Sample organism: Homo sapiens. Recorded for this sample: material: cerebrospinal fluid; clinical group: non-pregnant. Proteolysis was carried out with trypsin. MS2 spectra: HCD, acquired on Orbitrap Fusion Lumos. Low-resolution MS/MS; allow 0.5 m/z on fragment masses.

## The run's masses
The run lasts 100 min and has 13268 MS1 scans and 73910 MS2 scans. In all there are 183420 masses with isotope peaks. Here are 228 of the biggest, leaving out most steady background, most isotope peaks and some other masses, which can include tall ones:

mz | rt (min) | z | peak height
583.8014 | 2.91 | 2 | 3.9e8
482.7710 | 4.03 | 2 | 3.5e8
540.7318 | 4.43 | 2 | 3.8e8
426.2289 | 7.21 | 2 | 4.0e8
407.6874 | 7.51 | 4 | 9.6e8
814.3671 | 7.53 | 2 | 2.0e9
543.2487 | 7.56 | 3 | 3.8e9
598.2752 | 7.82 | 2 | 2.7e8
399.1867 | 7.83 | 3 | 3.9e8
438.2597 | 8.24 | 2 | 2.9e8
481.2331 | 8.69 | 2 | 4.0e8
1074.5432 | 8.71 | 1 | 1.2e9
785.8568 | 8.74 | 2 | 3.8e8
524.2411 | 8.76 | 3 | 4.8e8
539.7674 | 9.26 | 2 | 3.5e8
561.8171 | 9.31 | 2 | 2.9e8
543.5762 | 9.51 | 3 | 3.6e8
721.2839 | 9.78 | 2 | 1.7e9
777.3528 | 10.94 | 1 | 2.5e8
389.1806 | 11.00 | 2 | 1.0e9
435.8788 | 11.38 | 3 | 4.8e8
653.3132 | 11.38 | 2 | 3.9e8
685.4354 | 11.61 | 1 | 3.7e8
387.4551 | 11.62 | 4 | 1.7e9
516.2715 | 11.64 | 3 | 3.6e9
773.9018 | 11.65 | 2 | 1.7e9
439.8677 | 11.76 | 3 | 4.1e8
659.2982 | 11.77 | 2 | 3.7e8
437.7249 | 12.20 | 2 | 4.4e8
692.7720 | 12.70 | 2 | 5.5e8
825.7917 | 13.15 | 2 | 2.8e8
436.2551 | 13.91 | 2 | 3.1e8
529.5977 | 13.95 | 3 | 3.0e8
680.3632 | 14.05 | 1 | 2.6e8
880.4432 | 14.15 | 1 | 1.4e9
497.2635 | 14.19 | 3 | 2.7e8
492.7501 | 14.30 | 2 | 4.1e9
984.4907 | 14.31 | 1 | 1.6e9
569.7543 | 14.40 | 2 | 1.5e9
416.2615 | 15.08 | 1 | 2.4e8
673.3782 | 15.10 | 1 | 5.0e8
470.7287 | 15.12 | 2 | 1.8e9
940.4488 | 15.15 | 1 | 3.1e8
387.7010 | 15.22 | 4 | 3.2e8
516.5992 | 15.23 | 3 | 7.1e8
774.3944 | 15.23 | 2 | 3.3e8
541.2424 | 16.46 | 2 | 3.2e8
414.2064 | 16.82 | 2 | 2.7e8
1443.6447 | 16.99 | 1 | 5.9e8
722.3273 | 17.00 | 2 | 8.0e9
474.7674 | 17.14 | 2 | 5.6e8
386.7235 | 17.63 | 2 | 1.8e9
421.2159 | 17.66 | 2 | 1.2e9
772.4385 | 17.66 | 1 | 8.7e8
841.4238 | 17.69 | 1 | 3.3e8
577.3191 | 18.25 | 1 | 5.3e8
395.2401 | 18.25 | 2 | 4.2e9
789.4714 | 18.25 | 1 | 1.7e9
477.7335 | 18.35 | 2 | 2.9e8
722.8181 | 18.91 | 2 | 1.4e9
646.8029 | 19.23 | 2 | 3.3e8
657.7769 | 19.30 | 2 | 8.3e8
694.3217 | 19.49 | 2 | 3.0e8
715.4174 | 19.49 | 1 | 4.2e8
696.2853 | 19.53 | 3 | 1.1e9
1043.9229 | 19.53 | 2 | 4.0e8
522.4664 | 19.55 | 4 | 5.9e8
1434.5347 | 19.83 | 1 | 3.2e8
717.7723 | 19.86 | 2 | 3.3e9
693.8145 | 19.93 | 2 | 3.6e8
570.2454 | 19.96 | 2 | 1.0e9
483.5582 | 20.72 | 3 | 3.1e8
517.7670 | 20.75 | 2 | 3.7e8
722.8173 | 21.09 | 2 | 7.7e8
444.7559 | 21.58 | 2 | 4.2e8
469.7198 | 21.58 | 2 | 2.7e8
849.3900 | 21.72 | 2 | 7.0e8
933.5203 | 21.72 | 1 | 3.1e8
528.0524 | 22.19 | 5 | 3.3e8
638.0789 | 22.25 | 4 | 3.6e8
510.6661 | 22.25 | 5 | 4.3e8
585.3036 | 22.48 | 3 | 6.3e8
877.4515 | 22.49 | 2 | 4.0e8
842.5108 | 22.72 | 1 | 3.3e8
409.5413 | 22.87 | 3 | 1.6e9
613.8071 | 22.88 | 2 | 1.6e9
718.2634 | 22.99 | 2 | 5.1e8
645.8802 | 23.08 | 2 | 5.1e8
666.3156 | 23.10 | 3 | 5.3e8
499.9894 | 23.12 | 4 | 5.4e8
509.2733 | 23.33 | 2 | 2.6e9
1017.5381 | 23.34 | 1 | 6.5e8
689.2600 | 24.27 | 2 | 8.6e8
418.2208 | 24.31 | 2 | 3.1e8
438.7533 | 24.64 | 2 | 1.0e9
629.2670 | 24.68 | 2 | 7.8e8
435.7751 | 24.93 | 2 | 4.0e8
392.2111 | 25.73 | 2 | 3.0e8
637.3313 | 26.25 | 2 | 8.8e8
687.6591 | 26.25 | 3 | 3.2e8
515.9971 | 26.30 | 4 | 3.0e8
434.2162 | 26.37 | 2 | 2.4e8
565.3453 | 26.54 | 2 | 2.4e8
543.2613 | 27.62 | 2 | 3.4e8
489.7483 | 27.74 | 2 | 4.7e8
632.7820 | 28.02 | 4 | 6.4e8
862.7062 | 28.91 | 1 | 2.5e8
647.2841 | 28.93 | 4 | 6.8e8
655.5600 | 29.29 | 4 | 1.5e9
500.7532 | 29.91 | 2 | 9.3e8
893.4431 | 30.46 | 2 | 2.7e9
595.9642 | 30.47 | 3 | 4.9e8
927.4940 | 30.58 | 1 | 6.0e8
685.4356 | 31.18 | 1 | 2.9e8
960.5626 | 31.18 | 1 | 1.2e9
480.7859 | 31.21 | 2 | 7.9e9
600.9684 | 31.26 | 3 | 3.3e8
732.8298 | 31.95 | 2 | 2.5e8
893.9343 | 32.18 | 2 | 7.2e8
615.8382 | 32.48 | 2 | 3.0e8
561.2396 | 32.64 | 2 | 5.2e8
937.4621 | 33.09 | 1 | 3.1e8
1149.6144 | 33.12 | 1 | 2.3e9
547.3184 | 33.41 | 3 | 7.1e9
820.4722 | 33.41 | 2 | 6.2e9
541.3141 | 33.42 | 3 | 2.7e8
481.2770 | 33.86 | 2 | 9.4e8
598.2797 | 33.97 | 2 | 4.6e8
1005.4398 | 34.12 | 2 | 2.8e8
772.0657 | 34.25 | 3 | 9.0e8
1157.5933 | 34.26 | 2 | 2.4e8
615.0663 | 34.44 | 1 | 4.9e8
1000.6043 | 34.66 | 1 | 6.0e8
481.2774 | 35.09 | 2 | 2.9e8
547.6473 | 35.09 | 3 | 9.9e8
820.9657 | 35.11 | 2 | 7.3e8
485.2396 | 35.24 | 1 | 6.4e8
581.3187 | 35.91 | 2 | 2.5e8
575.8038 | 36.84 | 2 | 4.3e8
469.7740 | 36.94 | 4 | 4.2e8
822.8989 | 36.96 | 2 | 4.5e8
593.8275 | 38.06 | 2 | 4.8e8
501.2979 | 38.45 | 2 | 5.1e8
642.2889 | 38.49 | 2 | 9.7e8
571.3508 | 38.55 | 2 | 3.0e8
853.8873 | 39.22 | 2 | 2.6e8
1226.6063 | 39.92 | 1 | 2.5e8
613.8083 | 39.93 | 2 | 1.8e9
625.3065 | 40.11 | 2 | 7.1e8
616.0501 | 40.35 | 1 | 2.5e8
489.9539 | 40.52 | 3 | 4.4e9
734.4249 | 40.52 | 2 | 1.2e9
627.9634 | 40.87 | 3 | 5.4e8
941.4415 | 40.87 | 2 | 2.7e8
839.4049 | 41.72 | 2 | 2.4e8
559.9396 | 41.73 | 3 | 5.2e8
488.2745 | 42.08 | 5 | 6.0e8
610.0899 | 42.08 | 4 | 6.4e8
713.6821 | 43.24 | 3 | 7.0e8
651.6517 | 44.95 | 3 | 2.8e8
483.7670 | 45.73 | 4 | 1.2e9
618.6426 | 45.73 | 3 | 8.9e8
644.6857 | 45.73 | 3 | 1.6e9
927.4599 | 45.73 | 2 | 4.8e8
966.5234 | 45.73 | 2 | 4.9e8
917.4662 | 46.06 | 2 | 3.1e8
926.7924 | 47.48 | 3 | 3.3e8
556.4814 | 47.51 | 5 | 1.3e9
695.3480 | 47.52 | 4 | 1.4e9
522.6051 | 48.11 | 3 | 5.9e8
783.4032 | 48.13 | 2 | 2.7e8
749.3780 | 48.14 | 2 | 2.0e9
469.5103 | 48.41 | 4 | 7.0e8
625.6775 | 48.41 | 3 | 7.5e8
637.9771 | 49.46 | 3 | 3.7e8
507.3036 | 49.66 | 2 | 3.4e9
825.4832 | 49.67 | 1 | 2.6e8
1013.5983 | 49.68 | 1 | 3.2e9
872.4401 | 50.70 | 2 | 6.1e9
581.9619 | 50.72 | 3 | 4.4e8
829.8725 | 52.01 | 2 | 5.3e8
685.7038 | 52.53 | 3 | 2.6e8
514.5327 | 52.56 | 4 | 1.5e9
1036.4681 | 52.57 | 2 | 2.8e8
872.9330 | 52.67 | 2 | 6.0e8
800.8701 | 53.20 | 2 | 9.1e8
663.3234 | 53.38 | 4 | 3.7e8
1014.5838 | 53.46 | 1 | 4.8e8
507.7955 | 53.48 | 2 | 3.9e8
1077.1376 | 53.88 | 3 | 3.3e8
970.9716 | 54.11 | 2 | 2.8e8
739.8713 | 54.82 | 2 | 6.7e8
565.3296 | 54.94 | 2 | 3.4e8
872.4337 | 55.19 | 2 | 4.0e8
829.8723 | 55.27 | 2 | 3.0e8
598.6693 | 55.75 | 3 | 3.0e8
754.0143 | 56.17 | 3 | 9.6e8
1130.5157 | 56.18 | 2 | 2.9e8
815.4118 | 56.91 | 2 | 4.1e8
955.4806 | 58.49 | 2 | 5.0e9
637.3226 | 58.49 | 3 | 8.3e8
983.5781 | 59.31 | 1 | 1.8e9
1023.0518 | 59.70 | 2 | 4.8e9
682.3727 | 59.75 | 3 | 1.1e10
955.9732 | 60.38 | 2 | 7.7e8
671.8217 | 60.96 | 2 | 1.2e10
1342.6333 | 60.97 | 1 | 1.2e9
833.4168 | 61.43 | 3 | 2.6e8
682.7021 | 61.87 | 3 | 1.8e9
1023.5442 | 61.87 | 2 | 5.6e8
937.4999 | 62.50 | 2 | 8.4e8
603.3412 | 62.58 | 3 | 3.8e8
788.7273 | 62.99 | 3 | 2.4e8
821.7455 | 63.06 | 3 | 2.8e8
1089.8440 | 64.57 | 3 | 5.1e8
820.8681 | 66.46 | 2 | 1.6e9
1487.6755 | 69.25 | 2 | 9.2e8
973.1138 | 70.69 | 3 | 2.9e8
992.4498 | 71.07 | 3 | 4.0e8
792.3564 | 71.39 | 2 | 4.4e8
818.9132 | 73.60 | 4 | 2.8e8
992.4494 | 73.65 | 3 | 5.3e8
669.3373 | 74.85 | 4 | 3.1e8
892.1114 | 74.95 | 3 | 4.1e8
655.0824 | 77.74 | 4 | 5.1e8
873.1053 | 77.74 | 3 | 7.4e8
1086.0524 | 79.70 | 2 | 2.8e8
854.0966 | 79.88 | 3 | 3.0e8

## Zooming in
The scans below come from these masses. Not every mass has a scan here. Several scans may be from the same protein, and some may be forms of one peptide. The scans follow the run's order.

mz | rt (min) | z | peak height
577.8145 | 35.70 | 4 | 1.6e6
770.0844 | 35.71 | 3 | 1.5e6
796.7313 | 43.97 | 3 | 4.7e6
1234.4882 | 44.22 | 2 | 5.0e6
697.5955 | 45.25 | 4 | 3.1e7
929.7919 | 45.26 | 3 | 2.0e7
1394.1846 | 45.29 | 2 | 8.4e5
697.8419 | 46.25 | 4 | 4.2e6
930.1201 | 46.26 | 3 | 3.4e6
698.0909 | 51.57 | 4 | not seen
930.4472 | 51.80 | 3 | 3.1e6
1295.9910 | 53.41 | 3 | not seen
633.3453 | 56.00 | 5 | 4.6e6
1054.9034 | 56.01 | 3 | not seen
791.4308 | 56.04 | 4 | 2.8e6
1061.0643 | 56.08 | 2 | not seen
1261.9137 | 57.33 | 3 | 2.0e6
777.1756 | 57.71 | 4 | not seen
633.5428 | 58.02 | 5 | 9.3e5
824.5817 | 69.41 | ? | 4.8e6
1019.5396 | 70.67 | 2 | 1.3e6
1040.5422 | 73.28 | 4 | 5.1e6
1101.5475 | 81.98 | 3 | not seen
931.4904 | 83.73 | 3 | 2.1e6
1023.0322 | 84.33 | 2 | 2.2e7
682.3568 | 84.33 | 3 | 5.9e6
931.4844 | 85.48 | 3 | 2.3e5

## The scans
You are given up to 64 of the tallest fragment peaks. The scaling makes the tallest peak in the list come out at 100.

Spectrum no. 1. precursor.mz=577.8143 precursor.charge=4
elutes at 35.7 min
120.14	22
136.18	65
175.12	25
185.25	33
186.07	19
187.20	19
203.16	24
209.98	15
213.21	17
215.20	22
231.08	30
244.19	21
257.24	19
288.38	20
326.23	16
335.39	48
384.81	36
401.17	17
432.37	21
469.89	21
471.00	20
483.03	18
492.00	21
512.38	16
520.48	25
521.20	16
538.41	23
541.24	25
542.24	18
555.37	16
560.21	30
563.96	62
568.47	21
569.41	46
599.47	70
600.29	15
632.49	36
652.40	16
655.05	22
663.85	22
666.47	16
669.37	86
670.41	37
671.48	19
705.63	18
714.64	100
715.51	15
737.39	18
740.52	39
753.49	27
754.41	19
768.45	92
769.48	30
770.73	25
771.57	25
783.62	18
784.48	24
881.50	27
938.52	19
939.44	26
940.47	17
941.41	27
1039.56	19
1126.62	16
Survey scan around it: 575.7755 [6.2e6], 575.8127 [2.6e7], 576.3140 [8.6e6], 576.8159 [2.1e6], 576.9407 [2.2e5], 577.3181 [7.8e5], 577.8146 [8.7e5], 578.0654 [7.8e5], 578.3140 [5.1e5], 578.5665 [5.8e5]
Likeliest peptide: SRPSLQVITEASTGQSQHLIR
Estimated confidence: confident, 99%
Source protein: Follistatin-related protein 4 (FSTL4, Q6MZW2)
Labelled peaks: 714.64 [y13++ or b14++]; 768.45 [b7+]; 669.37 [b6+]; 599.47 [y11++]; 563.96 [y10++]; 335.39 [b6++]; 670.41 [b6+ isotope]; 384.81 [b7++]; 769.48 [b7+ isotope]; 881.50 [y7+ or b8+]; 753.49 [y6+]; 541.24 [b5+]; 175.12 [y1+]; 538.41 [y4+]; 663.85 [y12++]; 469.89 [y8++]; 492.00 [b9++]; 244.19 [b2+]; 938.52 [y8+]; 1039.56 [y9+]; 401.17 [y3+]; 666.47 [y5+]; 1126.62 [y10+]

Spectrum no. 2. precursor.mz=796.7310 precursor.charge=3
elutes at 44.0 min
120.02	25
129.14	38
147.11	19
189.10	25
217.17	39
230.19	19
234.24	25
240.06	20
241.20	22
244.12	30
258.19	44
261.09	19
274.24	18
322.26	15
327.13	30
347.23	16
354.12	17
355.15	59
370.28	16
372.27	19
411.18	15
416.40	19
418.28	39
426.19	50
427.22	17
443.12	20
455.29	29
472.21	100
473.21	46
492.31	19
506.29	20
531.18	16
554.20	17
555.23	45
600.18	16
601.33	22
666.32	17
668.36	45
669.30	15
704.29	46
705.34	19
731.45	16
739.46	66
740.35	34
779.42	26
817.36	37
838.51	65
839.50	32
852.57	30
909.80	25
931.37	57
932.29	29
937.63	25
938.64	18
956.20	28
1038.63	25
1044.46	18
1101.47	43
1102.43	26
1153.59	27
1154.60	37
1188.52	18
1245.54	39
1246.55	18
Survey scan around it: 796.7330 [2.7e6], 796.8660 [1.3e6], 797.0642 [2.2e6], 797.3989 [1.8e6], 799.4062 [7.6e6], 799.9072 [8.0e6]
Likeliest peptide: QQ[Deamidated]NAQGGFSSTQDTVVALHALSK
Estimated confidence: likely, 65%
Lower-ranked matches: Q[Deamidated]QNAQGGFSSTQDTVVALHALSK (unlikely, 30%)
These differ only in where the modification sits.
Source protein: Alpha-2-macroglobulin (A2M, P01023)
Labelled peaks, assuming the first: 739.46 [y7+]; 838.51 [y8+]; 355.15 [b3-NH3+]; 426.19 [b4-NH3+]; 555.23 [y5+]; 668.36 [y6+]; 258.19 [b2+]; 418.28 [y4+]; 217.17 [y2-NH3+]; 129.14 [y1-H2O+]; 740.35 [y7+ isotope]; 839.50 [y8+ isotope]; 852.57 [y16++]; 1153.59 [y11+]; 779.42 [y15++]; 234.24 [y2+]; 1038.63 [y10+]; 909.80 [y18++]; 937.63 [y9+]; 120.02 [F immonium]; 443.12 [b4+]; 240.06 [b2-H2O+]; 372.27 [b3+]; 147.11 [y1+]; 230.19 [a2+]; 938.64 [y9+ isotope]; 554.20 [b11++ or b5-NH3+]; 427.22 [b4-NH3+ isotope]; 354.12 [b3-H2O+]; 370.28 [y7++]; 347.23 [y3+]; 669.30 [y6+ isotope]

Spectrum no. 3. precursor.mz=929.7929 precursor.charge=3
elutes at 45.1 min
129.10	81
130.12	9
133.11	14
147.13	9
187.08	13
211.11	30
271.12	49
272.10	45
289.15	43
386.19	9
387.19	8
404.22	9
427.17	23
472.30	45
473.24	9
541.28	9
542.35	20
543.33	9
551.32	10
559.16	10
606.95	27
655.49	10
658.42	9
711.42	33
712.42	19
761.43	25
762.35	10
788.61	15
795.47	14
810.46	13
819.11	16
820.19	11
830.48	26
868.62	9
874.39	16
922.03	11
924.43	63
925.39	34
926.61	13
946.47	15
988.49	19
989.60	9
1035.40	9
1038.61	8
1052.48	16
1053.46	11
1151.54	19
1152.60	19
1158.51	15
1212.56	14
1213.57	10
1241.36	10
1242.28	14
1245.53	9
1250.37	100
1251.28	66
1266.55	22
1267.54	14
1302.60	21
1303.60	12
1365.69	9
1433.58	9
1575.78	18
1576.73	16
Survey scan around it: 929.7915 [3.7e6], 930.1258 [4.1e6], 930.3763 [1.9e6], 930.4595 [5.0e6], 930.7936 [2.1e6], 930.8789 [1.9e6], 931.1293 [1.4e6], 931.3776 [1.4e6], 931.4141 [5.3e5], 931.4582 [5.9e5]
Likeliest peptide: C[Carbamidomethyl]KPVNTFVHEPLVDVQNVC[Carbamidomethyl]FQEK
Estimated confidence: confident, 99%
Source protein: Ribonuclease pancreatic (RNASE1, P07998)
Labelled peaks: 1250.37 [y21++]; 129.10 [y1-H2O+]; 924.43 [y7+]; 271.12 [b2-H2O+]; 289.15 [b2+]; 925.39 [y7+ isotope]; 711.42 [y5+]; 606.95 [b10++]; 830.48 [b7-NH3+]; 761.43 [b13++]; 1266.55 [y10+]; 542.35 [b9++]; 712.42 [y5+ isotope]; 1151.54 [y9+]; 1575.78 [y13+]; 1576.73 [y13+ isotope]; 1052.48 [y8+]; 819.11 [b14++]; 788.61 [y13++]; 946.47 [b8+]; 795.47 [b20+++ or y20-H2O+++]; 1267.54 [y10+ isotope]; 133.11 [a1+]; 1212.56 [b10+]; 810.46 [y6+]; 1053.46 [y8+ isotope]; 655.49 [b11++]; 1213.57 [b10+ isotope]; 551.32 [y4+]; 1241.36 [y21-H2O++]; 386.19 [b3+]; 1365.69 [y11+]; 868.62 [b15++]; 404.22 [y3+]; 147.13 [y1+]

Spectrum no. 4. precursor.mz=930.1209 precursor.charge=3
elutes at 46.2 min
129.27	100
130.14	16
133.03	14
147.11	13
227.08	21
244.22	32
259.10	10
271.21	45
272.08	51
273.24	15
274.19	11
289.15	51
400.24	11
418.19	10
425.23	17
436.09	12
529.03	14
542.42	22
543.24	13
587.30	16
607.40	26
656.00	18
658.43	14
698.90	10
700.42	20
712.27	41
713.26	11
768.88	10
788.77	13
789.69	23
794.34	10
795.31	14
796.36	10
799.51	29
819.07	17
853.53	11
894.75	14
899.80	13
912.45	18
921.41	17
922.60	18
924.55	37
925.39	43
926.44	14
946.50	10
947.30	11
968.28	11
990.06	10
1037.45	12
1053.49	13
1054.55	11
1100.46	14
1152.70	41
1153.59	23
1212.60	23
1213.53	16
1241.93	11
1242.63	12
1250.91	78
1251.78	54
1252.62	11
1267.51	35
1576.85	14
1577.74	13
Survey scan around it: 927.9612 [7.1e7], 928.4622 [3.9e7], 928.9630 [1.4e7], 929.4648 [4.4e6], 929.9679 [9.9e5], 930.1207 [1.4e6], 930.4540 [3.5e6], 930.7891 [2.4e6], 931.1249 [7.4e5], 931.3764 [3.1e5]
Relative to scan 3, this peptide measures about 0.98 Da heavier. Shared peaks include that scan's b2+, b8+, b9++, b10+, b14++, y1+ and y13++.
Likeliest peptide: C[Carbamidomethyl]KPVNTFVHEPLVDVQNVC[Carbamidomethyl]FQ[Deamidated]EK
Estimated confidence: probable, 85%
Lower-ranked matches: C[Carbamidomethyl]KPVNTFVHEPLVDVQ[Deamidated]NVC[Carbamidomethyl]FQEK (unlikely, 5%)
These differ only in where the modification sits.
Source protein: Ribonuclease pancreatic (RNASE1, P07998)
Labelled peaks, assuming the first: 1250.91 [y21++]; 272.08 [b2-NH3+]; 289.15 [b2+]; 271.21 [b2-H2O+]; 925.39 [y7+]; 712.27 [y5+]; 1152.70 [y19++]; 1267.51 [y10+]; 1212.60 [b10+]; 542.42 [b9++]; 700.42 [b6+]; 819.07 [b14++]; 1213.53 [b10+ isotope]; 1576.85 [y13+]; 133.03 [a1+]; 926.44 [y7+ isotope]; 1053.49 [y8+]; 1577.74 [y13+ isotope]; 788.77 [y13++]; 147.11 [y1+]; 713.26 [y5+ isotope]; 853.53 [y14++]; 1054.55 [y8+ isotope]; 794.34 [y6-NH3+]; 259.10 [y2-NH3+]; 768.88 [y19+++]; 946.50 [b8+]

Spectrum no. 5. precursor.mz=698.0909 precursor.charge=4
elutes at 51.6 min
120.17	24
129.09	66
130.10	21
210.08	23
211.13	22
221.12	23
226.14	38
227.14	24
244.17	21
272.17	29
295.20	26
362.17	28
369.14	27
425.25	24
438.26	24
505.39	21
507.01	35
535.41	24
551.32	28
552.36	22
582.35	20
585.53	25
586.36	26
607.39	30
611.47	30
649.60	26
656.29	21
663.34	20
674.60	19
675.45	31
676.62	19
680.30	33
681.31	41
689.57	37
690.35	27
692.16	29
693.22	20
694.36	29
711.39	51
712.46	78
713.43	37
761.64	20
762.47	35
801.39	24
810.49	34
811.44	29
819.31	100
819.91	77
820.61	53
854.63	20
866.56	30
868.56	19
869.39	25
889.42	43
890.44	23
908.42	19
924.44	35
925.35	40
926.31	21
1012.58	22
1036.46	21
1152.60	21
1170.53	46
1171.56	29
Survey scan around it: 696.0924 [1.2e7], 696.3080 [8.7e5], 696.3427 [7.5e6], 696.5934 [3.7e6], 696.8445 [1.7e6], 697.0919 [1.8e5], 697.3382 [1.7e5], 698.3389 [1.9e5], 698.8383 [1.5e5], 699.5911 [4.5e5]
Likeliest peptide: C[Carbamidomethyl]KPVN[Deamidated]TFVHEPLVDVQNVC[Carbamidomethyl]FQEK as its M+1 isotope
Estimated confidence: likely, 70%
Lower-ranked matches: C[Carbamidomethyl]KPVN[Deamidated]TFVHEPLVDVQN[Deamidated]VC[Carbamidomethyl]FQEK (unlikely, 5%); C[Carbamidomethyl]KPVN[Deamidated]TFVHEPLVDVQ[Deamidated]NVC[Carbamidomethyl]FQEK (unlikely, 5%); other (unlikely, 20%)
Source protein: Ribonuclease pancreatic (RNASE1, P07998)
Labelled peaks, assuming the first: 819.31 [b14++]; 712.46 [b12++]; 129.09 [y1-H2O+]; 711.39 [y5+]; 924.44 [y7+]; 810.49 [y6+]; 607.39 [b10++]; 272.17 [b2-NH3+]; 694.36 [y5-NH3+]; 551.32 [y4+]; 369.14 [b3-NH3+]; 869.39 [b15++]; 120.17 [F immonium]; 1152.60 [y19++]; 656.29 [b11++]; 582.35 [b5-H2O+]

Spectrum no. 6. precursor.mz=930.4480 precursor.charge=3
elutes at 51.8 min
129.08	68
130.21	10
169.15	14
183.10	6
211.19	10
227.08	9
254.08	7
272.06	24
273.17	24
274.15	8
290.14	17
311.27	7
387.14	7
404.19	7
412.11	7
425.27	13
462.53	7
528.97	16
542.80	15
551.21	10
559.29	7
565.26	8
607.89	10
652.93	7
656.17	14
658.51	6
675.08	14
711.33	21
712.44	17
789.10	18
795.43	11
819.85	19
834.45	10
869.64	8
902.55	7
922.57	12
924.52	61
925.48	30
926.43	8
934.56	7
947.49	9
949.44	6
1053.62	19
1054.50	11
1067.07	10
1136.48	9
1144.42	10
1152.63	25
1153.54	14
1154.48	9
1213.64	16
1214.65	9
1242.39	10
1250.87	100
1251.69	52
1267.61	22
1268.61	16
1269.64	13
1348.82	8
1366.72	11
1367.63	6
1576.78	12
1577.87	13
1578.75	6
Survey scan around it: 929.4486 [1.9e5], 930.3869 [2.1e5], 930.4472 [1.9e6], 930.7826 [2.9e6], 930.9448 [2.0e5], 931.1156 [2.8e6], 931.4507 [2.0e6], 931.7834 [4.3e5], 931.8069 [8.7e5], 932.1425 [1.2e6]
Likeliest peptide: C[Carbamidomethyl]KPVN[Deamidated]TFVHEPLVDVQ[Deamidated]NVC[Carbamidomethyl]FQEK
Estimated confidence: unlikely, 35%
Lower-ranked matches: C[Carbamidomethyl]KPVN[Deamidated]TFVHEPLVDVQN[Deamidated]VC[Carbamidomethyl]FQEK (unlikely, 15%); other (possible, 50%)
These differ only in where the modification sits.
Source protein: Ribonuclease pancreatic (RNASE1, P07998), if the peptide is right
Labelled peaks, assuming the first: 1250.87 [y21++]; 129.08 [y1-H2O+]; 924.52 [y7+]; 925.48 [y7+ isotope]; 1152.63 [y9+]; 1267.61 [y10+]; 711.33 [y5+]; 819.85 [b14++]; 1053.62 [y8+]; 789.10 [y13++]; 1213.64 [b10+]; 1268.61 [y10+ isotope]; 542.80 [b9++]; 1153.54 [y9+ isotope]; 675.08 [y11-H2O++]; 656.17 [b11++]; 1577.87 [y13+ isotope]; 1576.78 [y13+]; 1366.72 [y11+]; 1054.50 [y8+ isotope]; 551.21 [y4+]; 1242.39 [y21-H2O++]; 834.45 [y21+++]; 947.49 [b8+]; 1214.65 [b10+ isotope]; 1348.82 [y11-H2O+]; 404.19 [y3+]; 1367.63 [y11+ isotope]

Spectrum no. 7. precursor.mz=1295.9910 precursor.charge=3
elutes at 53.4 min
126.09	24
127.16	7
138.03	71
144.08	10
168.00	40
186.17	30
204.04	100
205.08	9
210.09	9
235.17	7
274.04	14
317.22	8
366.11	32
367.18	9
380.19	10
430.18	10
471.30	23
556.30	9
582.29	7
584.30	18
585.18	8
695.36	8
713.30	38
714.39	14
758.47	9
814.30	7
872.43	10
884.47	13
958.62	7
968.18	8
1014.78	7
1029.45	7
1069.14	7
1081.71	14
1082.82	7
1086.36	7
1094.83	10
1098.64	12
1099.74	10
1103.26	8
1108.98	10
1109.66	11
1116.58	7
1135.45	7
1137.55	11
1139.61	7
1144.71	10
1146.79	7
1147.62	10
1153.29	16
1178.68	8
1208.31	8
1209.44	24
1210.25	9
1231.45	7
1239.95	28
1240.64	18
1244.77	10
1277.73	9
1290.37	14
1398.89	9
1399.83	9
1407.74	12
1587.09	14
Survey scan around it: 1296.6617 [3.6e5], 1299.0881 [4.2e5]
Likeliest peptide: SFVHLEPMSHELPC[Carbamidomethyl]GHTQTVQAHYILNGGTLLGLK as its M+1 isotope
Estimated confidence: probable, 85%
Lower-ranked matches: other (unlikely, 15%)
Source protein: Alpha-2-macroglobulin (A2M, P01023)
Labelled peaks: 168.00 [b3++]; 713.30 [b6+]; 1239.95 [y23++]; 1209.44 [b33+++]; 471.30 [b4+ or b8++]; 584.30 [b5+]; 714.39 [b6+ isotope]; 1587.09 [y29++]; 1098.64 [y11+]; 1407.74 [b12+]; 1137.55 [a10+]; 1099.74 [y11+ isotope]; 1144.71 [b20++]; 872.43 [y9+]; 430.18 [y4+]; 380.19 [y8++]; 1398.89 [y13+]; 556.30 [a5+]; 758.47 [y8+]; 1399.83 [y13+ isotope]; 695.36 [b6-H2O+]; 585.18 [b5+ isotope]; 317.22 [y3+]; 235.17 [b2+]; 1135.45 [b20-H2O++]

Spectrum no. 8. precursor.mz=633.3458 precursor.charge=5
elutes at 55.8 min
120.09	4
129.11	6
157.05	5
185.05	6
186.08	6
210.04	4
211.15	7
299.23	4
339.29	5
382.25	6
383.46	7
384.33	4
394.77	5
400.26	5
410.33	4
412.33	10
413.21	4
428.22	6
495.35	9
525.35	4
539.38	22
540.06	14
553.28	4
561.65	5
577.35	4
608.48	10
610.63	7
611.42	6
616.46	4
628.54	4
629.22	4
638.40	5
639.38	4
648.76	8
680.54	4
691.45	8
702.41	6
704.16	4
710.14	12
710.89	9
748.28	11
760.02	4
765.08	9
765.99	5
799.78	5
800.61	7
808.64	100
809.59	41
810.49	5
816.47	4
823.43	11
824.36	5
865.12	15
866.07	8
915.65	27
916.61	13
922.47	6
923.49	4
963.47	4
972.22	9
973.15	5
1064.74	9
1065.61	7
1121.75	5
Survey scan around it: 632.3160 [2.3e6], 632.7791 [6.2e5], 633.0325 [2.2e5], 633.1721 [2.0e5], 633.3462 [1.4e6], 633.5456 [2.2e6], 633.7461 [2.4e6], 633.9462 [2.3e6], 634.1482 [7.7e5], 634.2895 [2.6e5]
Likeliest peptide: IAGDAPLQGVLGGALTIPC[Carbamidomethyl]HVHYLRPPPSR
Estimated confidence: confident, 99%
Source protein: Brevican core protein (BCAN, Q96GW7)
Labelled peaks: 808.64 [y13++]; 915.65 [y15++]; 865.12 [y14++ or b25-H2O+++]; 710.14 [y19+++]; 823.43 [b9+]; 1064.74 [y19++]; 972.22 [y16++]; 648.76 [y16+++]; 691.45 [y6-H2O+ or y18+++]; 185.05 [b2+]; 428.22 [b5+]; 922.47 [b10+]; 824.36 [b9+ isotope]; 638.40 [b7+]; 525.35 [b6+]; 923.49 [b10+ isotope]; 553.28 [y5+]

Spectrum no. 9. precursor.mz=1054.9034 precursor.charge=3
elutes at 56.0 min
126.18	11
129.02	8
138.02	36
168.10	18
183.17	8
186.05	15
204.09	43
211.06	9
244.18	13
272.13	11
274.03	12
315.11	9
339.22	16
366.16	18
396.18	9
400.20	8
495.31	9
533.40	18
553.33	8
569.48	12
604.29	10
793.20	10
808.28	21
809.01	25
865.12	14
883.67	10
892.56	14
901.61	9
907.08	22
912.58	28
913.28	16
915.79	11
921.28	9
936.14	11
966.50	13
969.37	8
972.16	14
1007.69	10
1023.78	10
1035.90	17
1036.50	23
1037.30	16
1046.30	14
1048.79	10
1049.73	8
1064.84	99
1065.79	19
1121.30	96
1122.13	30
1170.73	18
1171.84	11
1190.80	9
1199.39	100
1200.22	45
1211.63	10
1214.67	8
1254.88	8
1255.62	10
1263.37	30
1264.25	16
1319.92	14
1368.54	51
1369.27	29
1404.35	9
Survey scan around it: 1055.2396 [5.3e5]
The same neutral mass as scan 8, at another charge and at about the same time. Recurring here: scan 8's y5+, y15++ and y19++.
Likeliest peptide: IAGDAPLQGVLGGALTIPC[Carbamidomethyl]HVHYLRPPPSR
Estimated confidence: probable, 90%
Source protein: Brevican core protein (BCAN, Q96GW7)
Labelled peaks: 1199.39 [y22++]; 1064.84 [y19++]; 1121.30 [y20++]; 1368.54 [y25++]; 1263.37 [y23++]; 1036.50 [y18++]; 1170.73 [y21++]; 339.22 [b4-H2O+]; 1319.92 [y24++]; 865.12 [y14++ or b25-H2O+++]; 244.18 [y2-H2O+]; 915.79 [y15++]; 1007.69 [y17++ or a11+]; 400.20 [a5+]; 553.33 [y5+]

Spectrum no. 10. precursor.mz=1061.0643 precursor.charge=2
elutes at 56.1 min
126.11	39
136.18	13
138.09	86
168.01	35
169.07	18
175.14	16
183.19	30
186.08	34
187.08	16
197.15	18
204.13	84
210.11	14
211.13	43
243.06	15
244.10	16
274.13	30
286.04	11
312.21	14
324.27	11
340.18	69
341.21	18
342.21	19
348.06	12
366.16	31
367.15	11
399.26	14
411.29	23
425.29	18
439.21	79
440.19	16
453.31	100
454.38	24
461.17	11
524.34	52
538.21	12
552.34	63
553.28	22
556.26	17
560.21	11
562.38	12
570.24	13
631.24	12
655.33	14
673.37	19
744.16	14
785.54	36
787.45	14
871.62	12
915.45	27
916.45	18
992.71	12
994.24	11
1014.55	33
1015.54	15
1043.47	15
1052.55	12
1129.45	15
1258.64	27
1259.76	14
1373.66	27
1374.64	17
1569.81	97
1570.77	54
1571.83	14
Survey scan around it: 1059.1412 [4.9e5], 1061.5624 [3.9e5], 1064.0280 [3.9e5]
Likeliest peptide: IPLEVPVDEDVGANGLQTVR
Estimated confidence: confident, 99%
Source protein: Protocadherin-8 (PCDH8, O95206)
Labelled peaks: 453.31 [b4+]; 1569.81 [y15+]; 552.34 [b5+]; 1570.77 [y15+ isotope]; 524.34 [a5+]; 211.13 [b2+]; 785.54 [y15++]; 1014.55 [y10+]; 183.19 [a2+]; 274.13 [y2+]; 1258.64 [y12+]; 1373.66 [y13+]; 915.45 [y9+]; 454.38 [b4+ isotope]; 553.28 [b5+ isotope]; 673.37 [y6+]; 916.45 [y9+ isotope]; 425.29 [a4+]; 556.26 [y11-H2O++]; 1374.64 [y13+ isotope]; 175.14 [y1+]; 1015.54 [y10+ isotope]; 1129.45 [y11+]; 787.45 [y7+]; 655.33 [y6-H2O+]; 1259.76 [y12+ isotope]; 324.27 [b3+]

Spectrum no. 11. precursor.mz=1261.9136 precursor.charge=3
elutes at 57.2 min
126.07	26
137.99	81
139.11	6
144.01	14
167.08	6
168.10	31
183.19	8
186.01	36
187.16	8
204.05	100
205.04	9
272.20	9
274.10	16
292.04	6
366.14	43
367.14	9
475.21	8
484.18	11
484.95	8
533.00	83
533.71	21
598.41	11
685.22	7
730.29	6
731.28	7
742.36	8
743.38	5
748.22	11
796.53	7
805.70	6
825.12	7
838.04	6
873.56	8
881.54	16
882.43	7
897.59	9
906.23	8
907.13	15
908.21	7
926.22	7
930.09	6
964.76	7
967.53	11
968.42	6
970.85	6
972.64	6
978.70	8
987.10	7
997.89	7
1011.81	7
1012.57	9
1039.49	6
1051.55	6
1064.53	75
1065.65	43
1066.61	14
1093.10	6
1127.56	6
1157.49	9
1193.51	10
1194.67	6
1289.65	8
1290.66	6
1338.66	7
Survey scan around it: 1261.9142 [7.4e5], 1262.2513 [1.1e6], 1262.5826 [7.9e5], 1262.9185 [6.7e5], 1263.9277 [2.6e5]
Likeliest peptide: FPGIRPEEEAYGEDGNPLPDFDGSEPPGAGSPASAPR as its M+1 isotope
Estimated confidence: possible, 40%
Lower-ranked matches: other (possible, 60%)
Source protein: Pituitary adenylate cyclase-activating polypeptide (ADCYAP1, P18509), if the peptide is right
Labelled peaks: 533.00 [y12++]; 1064.53 [y12+]; 1065.65 [y12+ isotope]; 881.54 [b16++]; 274.10 [a3+]; 484.18 [y5-NH3+ or y11++]; 967.53 [y11+]; 598.41 [y6+]; 1193.51 [y13+]; 1157.49 [b21-NH3++ or b21-H2O++]; 897.59 [y19-H2O++]; 272.20 [y2+]; 906.23 [y19++]; 742.36 [y8+]; 1289.65 [b11+]; 1011.81 [y21++]; 685.22 [y7+]; 930.09 [b17++]; 1290.66 [b11+ isotope]; 968.42 [y11+ isotope]; 1194.67 [y13+ isotope]

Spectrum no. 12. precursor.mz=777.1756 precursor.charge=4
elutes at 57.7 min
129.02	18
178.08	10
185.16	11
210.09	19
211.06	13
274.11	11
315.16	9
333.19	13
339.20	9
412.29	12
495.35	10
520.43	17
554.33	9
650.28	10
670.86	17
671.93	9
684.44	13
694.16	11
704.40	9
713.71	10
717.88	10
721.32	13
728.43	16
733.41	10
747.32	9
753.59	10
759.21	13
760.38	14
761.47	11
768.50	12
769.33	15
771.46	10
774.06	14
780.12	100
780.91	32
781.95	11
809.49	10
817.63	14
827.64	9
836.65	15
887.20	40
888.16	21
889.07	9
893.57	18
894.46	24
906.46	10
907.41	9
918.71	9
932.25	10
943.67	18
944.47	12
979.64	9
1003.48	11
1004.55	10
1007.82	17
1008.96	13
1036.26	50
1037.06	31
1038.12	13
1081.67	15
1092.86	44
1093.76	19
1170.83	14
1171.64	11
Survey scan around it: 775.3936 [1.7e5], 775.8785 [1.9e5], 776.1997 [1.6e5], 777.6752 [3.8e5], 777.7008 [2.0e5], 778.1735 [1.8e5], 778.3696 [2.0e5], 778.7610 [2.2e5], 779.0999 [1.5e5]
Compared with scan 9, this peptide measures about 57.02 Da lighter. Moved by the same mass, divided by the ion's charge: that scan's y15++ to 887.20, y18++ to 1007.82, y19++ to 1036.26, y20++ to 1092.86, y22++ to 1170.83.
Likeliest peptide: IAGDAPLQGVLGGALTIPCHVHYLRPPPSR
Estimated confidence: probable, 90%
Source protein: Brevican core protein (BCAN, Q96GW7)
Labelled peaks: 780.12 [y13++]; 1036.26 [y19++]; 1092.86 [y20++]; 887.20 [y15++]; 943.67 [y16++]; 1007.82 [y18++]; 836.65 [y14++]; 1170.83 [y22++]; 185.16 [b2+]; 717.88 [b16++]; 339.20 [b4-H2O+]

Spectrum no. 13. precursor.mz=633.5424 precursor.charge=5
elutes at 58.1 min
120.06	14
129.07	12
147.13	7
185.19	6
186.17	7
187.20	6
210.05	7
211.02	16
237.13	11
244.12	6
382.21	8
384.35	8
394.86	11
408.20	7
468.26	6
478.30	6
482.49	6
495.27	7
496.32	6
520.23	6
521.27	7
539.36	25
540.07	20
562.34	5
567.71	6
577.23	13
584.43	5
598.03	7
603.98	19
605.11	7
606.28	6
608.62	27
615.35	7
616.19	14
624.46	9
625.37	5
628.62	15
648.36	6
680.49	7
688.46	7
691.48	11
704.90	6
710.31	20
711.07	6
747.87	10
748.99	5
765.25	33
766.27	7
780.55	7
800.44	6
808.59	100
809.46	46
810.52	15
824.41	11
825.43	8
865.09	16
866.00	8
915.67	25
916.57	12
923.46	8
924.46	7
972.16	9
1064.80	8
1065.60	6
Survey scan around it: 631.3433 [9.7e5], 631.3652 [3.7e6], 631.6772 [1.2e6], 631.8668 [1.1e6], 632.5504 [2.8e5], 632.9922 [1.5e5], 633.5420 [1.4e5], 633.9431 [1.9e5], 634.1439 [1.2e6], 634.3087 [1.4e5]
Likeliest peptide: IAGDAPLQ[Deamidated]GVLGGALTIPC[Carbamidomethyl]HVHYLRPPPSR
Estimated confidence: unlikely, 35%
Lower-ranked matches: other (likely, 65%)
Source protein: Brevican core protein (BCAN, Q96GW7), if the peptide is right
Labelled peaks: 808.59 [y13++]; 915.67 [y15++]; 710.31 [y19+++]; 865.09 [y14++]; 691.48 [y6-H2O+ or y18+++]; 824.41 [b9+]; 747.87 [y20+++]; 972.16 [b20++ or y16++]; 1064.80 [y19++]; 923.46 [b10+]; 244.12 [y2-H2O+]; 185.19 [b2+]

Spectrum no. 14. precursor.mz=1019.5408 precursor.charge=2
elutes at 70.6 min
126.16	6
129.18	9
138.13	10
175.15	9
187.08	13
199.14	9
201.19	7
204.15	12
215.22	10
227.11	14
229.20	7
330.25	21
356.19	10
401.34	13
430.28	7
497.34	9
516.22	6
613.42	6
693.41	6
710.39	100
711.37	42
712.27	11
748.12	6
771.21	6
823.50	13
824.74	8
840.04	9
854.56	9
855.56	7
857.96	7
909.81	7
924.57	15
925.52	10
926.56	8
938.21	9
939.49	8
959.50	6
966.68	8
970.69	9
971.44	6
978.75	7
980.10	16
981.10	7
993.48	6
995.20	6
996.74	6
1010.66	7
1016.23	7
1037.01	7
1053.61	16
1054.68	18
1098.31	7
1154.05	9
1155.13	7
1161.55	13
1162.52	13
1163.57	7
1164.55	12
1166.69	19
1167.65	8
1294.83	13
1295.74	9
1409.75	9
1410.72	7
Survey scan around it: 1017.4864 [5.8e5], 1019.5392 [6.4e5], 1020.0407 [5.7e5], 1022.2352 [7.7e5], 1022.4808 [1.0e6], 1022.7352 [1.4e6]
Likeliest peptide: TLDLGENQ[Deamidated]LETLPPDLLR
Estimated confidence: possible, 50%
Lower-ranked matches: TLDLGEN[Deamidated]QLETLPPDLLR (possible, 40%)
These differ only in where the modification sits.
Source protein: Leucine-rich alpha-2-glycoprotein (LRG1, P02750)
Labelled peaks, assuming the first: 710.39 [y6+]; 711.37 [y6+ isotope]; 330.25 [b3+]; 1166.69 [y10+]; 1053.61 [y9+]; 924.57 [y8+]; 401.34 [y3+]; 823.50 [y7+]; 187.08 [a2+]; 215.22 [b2+]; 925.52 [y8+ isotope]; 1409.75 [y12+]; 175.15 [y1+]; 1295.74 [y11+]; 1167.65 [y10+ isotope]; 1410.72 [y12+ isotope]; 1010.66 [precursor-H2O++]; 693.41 [y6-NH3+]; 516.22 [y4+]; 613.42 [y5+]

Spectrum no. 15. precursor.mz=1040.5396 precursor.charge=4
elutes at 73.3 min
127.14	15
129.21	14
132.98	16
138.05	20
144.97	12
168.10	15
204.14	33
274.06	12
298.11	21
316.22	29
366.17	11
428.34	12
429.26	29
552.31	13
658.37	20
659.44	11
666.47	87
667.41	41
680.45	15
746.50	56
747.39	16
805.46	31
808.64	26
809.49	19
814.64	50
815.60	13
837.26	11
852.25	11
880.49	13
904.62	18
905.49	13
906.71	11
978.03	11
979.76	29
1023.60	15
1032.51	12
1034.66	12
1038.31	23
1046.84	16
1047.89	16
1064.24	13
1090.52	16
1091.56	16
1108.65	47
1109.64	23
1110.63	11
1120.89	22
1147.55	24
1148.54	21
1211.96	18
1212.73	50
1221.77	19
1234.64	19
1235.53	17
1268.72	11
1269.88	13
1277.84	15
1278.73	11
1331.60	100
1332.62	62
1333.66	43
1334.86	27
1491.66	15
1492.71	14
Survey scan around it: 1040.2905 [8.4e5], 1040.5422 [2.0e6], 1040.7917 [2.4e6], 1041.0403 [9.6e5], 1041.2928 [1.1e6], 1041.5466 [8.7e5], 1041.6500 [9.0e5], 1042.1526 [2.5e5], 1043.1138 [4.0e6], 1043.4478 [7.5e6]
Likeliest peptide: DTVIKPLLVEPEGLEKETTFNSLLC[Carbamidomethyl]PSGGEVSEELSLK as its M+1 isotope
Estimated confidence: possible, 55%
Lower-ranked matches: DTVIKPLLVEPEGLEKETTFN[Deamidated]SLLC[Carbamidomethyl]PSGGEVSEELSLK (unlikely, 25%); other (unlikely, 20%)
Deamidation and a 13C precursor both add about 1 Da.
Source protein: Alpha-2-macroglobulin (A2M, P01023), if the peptide is right
Labelled peaks, assuming the first: 1331.60 [y13+]; 666.47 [y13++]; 1332.62 [y13+ isotope]; 746.50 [y14++]; 814.64 [b22+++]; 1108.65 [b10+]; 805.46 [y7+]; 316.22 [b3+]; 979.76 [b9+]; 429.26 [b4+]; 1147.55 [y11+]; 1109.64 [b10+ isotope]; 1038.31 [b19-H2O++]; 1120.89 [b20++]; 1148.54 [y11+ isotope]; 298.11 [b3-H2O+]; 1234.64 [y12+]; 904.62 [y8+]; 1235.53 [y12+ isotope]; 1091.56 [b10-NH3+]; 1090.52 [y10+]; 1491.66 [y14+]; 1277.84 [b23++]; 129.21 [y1-H2O+]; 1492.71 [y14+ isotope]; 880.49 [b8+]; 905.49 [y8+ isotope]; 1268.72 [b23-H2O++]; 852.25 [b23+++]

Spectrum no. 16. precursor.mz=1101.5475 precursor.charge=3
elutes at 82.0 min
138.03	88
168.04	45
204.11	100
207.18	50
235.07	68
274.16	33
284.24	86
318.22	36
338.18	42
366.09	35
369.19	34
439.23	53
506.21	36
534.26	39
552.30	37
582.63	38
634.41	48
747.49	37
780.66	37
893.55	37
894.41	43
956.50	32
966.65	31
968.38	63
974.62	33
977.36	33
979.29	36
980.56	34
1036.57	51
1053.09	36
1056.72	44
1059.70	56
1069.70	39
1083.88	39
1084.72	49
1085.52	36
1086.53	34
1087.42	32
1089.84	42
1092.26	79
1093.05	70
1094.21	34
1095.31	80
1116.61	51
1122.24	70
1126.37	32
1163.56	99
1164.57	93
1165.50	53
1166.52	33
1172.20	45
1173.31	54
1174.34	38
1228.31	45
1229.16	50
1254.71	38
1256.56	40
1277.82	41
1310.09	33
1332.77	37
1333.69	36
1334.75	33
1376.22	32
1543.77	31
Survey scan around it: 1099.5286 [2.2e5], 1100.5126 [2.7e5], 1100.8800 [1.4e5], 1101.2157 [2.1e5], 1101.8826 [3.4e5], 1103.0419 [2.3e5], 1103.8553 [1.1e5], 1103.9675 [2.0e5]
Likeliest peptide: SFTESNQYNIYAALHTEPDLLFLELSTGK as its M+1 isotope
Estimated confidence: probable, 90%
Source protein: Follistatin-related protein 4 (FSTL4, Q6MZW2)
Labelled peaks: 204.11 [y2+]; 1095.31 [precursor-H2O+++]; 235.07 [b2+]; 1059.70 [y19++]; 1173.31 [y21++]; 207.18 [a2+]; 634.41 [y6+]; 894.41 [y8+]; 1254.71 [y22++]; 1332.77 [y12+]; 552.30 [b5+]; 747.49 [y7+]; 1333.69 [y12+ isotope]

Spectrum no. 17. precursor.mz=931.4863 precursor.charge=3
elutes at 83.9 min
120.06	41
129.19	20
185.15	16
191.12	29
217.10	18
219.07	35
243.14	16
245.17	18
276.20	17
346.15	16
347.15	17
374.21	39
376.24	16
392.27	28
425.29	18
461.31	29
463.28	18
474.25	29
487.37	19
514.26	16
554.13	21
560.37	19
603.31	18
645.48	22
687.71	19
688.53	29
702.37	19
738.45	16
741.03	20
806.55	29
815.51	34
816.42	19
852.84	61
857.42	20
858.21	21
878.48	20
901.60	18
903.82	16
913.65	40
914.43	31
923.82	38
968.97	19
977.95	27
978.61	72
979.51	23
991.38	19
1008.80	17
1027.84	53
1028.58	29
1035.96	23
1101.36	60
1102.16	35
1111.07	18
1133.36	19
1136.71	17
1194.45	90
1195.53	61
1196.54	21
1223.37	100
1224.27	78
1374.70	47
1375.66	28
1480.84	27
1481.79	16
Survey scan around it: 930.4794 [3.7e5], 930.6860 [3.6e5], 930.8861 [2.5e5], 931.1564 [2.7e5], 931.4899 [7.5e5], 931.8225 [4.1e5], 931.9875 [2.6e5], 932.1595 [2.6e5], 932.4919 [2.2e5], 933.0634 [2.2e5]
Likeliest peptide: AFQPFFVELTMPYSVIRGEAFTLK as its M+1 isotope
Estimated confidence: unlikely, 35%
Lower-ranked matches: other (likely, 65%)
Source protein: Alpha-2-macroglobulin (A2M, P01023), if the peptide is right
Labelled peaks: 1223.37 [y21++]; 1101.36 [y19++]; 1027.84 [y18++]; 120.06 [F immonium]; 913.65 [y16++]; 219.07 [b2+]; 806.55 [y14++]; 191.12 [a2+]; 461.31 [y8++]; 1480.84 [y13+]; 977.95 [y17++]; 129.19 [y1-H2O+]; 741.03 [y13++]; 857.42 [y15++]; 968.97 [y17-H2O++]; 347.15 [b3+]; 243.14 [y2-NH3+]; 1481.79 [y13+ isotope]; 738.45 [b6+]

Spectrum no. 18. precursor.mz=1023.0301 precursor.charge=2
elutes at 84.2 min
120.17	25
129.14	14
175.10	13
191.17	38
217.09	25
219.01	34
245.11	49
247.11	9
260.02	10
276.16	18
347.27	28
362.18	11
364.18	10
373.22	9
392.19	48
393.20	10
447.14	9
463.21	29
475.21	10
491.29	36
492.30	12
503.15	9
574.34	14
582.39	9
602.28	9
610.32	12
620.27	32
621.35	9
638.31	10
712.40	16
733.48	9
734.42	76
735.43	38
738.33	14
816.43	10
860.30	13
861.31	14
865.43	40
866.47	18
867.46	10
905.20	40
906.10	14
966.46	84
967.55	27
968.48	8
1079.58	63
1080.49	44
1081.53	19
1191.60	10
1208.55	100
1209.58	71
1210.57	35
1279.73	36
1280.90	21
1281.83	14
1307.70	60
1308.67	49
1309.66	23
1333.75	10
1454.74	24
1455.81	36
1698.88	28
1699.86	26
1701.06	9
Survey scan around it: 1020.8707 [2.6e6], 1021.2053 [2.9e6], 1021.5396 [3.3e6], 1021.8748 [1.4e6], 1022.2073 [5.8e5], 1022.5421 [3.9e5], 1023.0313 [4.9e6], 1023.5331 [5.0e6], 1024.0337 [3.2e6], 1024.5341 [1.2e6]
Likeliest peptide: AFQPFFVELTMPYSVIR
Estimated confidence: confident, 99%
Source protein: Alpha-2-macroglobulin (A2M, P01023) (or a close relative)
Labelled peaks: 1208.55 [y10+]; 966.46 [y8+]; 734.42 [y6+]; 1209.58 [y10+ isotope]; 1079.58 [y9+]; 1307.70 [y11+]; 1308.67 [y11+ isotope]; 1080.49 [y9+ isotope]; 865.43 [y7+]; 191.17 [a2+]; 735.43 [y6+ isotope]; 219.01 [b2+]; 1698.88 [y14+]; 347.27 [b3+]; 967.55 [y8+ isotope]; 1699.86 [y14+ isotope]; 120.17 [F immonium]; 1454.74 [y12+]; 866.47 [y7+ isotope]; 738.33 [b6+]; 574.34 [b5-NH3+]; 175.10 [y1+]; 1191.60 [y10-NH3+]

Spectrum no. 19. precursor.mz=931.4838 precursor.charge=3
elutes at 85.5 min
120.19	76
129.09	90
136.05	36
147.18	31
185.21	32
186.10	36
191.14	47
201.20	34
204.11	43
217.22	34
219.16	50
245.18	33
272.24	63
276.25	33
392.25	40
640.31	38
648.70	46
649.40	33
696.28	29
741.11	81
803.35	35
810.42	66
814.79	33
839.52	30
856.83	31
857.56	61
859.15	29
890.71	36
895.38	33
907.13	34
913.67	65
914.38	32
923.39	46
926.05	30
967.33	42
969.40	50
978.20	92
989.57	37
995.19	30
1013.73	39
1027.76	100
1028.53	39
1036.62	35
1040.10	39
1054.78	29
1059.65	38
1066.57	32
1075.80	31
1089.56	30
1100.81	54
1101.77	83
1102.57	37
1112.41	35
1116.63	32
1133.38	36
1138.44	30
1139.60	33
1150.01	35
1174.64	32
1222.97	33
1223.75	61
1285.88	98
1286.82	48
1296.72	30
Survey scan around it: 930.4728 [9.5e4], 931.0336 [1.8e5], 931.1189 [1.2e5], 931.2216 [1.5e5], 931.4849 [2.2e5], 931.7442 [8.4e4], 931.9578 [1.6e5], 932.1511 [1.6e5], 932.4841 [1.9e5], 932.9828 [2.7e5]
Likeliest peptide: AFQ[Deamidated]PFFVELTMPYSVIRGEAFTLK
Estimated confidence: likely, 80%
Lower-ranked matches: other (unlikely, 20%)
Source protein: Alpha-2-macroglobulin (A2M, P01023), if the peptide is right
Labelled peaks: 1027.76 [y18++]; 978.20 [y17++]; 129.09 [y1-H2O+]; 741.11 [y13++]; 120.19 [F immonium]; 913.67 [y16++]; 219.16 [b2+]; 191.14 [a2+]; 967.33 [b8+]; 136.05 [Y immonium]; 1174.64 [y20++]; 147.18 [y1+]; 856.83 [y15++]; 696.28 [b12-H2O++]; 859.15 [y22+++]

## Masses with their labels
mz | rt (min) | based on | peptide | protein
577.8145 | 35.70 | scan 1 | SRPSLQVITEASTGQSQHLIR | FSTL4
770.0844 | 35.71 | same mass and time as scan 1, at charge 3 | SRPSLQVITEASTGQSQHLIR | FSTL4
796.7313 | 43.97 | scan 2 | QQ[Deamidated]NAQGGFSSTQDTVVALHALSK (site uncertain) | A2M
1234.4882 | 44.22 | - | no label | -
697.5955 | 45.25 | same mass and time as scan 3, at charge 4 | C[Carbamidomethyl]KPVNTFVHEPLVDVQNVC[Carbamidomethyl]FQEK | RNASE1
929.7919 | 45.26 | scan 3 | C[Carbamidomethyl]KPVNTFVHEPLVDVQNVC[Carbamidomethyl]FQEK | RNASE1
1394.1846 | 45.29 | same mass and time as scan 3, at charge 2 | C[Carbamidomethyl]KPVNTFVHEPLVDVQNVC[Carbamidomethyl]FQEK | RNASE1
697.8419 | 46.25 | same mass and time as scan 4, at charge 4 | C[Carbamidomethyl]KPVNTFVHEPLVDVQNVC[Carbamidomethyl]FQ[Deamidated]EK (site uncertain) | RNASE1
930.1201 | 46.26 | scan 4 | C[Carbamidomethyl]KPVNTFVHEPLVDVQNVC[Carbamidomethyl]FQ[Deamidated]EK (site uncertain) | RNASE1
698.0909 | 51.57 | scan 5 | C[Carbamidomethyl]KPVN[Deamidated]TFVHEPLVDVQNVC[Carbamidomethyl]FQEK as its M+1 isotope (modification uncertain) | RNASE1
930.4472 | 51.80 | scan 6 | C[Carbamidomethyl]KPVN[Deamidated]TFVHEPLVDVQ[Deamidated]NVC[Carbamidomethyl]FQEK (only a guess) | RNASE1, if the peptide is right
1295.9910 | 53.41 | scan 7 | SFVHLEPMSHELPC[Carbamidomethyl]GHTQTVQAHYILNGGTLLGLK as its M+1 isotope | A2M
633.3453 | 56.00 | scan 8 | IAGDAPLQGVLGGALTIPC[Carbamidomethyl]HVHYLRPPPSR | BCAN
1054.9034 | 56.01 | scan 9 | IAGDAPLQGVLGGALTIPC[Carbamidomethyl]HVHYLRPPPSR | BCAN
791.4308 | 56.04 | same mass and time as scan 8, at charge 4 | IAGDAPLQGVLGGALTIPC[Carbamidomethyl]HVHYLRPPPSR | BCAN
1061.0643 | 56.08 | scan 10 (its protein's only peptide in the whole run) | IPLEVPVDEDVGANGLQTVR | PCDH8 (rests on one peptide)
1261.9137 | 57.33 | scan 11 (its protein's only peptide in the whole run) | FPGIRPEEEAYGEDGNPLPDFDGSEPPGAGSPASAPR as its M+1 isotope (only a guess) | ADCYAP1, if the peptide is right (rests on one peptide)
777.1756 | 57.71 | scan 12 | IAGDAPLQGVLGGALTIPCHVHYLRPPPSR | BCAN
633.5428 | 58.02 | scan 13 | IAGDAPLQ[Deamidated]GVLGGALTIPC[Carbamidomethyl]HVHYLRPPPSR (only a guess) | BCAN, if the peptide is right
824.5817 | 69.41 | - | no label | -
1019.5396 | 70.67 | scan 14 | TLDLGENQ[Deamidated]LETLPPDLLR (site uncertain) | LRG1
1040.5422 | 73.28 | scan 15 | DTVIKPLLVEPEGLEKETTFNSLLC[Carbamidomethyl]PSGGEVSEELSLK as its M+1 isotope (uncertain) | A2M, if the peptide is right
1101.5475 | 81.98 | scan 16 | SFTESNQYNIYAALHTEPDLLFLELSTGK as its M+1 isotope | FSTL4
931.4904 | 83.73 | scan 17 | AFQPFFVELTMPYSVIRGEAFTLK as its M+1 isotope (only a guess) | A2M, if the peptide is right
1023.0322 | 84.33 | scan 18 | AFQPFFVELTMPYSVIR | A2M (or a close relative)
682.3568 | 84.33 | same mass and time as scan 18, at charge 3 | AFQPFFVELTMPYSVIR | A2M (or a close relative)
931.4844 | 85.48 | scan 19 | AFQ[Deamidated]PFFVELTMPYSVIRGEAFTLK (uncertain) | A2M, if the peptide is right

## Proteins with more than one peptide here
- Scans 1 and 16: 2 peptides of Follistatin-related protein 4 (FSTL4, Q6MZW2). These scans cover residues 567-587 and 742-770 of its 842 residues.
- Scans 2, 7 and 18: 3 peptides of Alpha-2-macroglobulin (A2M, P01023). These scans cover residues 457-491, 788-804 and 1241-1263 of its 1474 residues. 1 of the peptides could also come from a close relative. Scans 15, 17 and 19 may belong here too.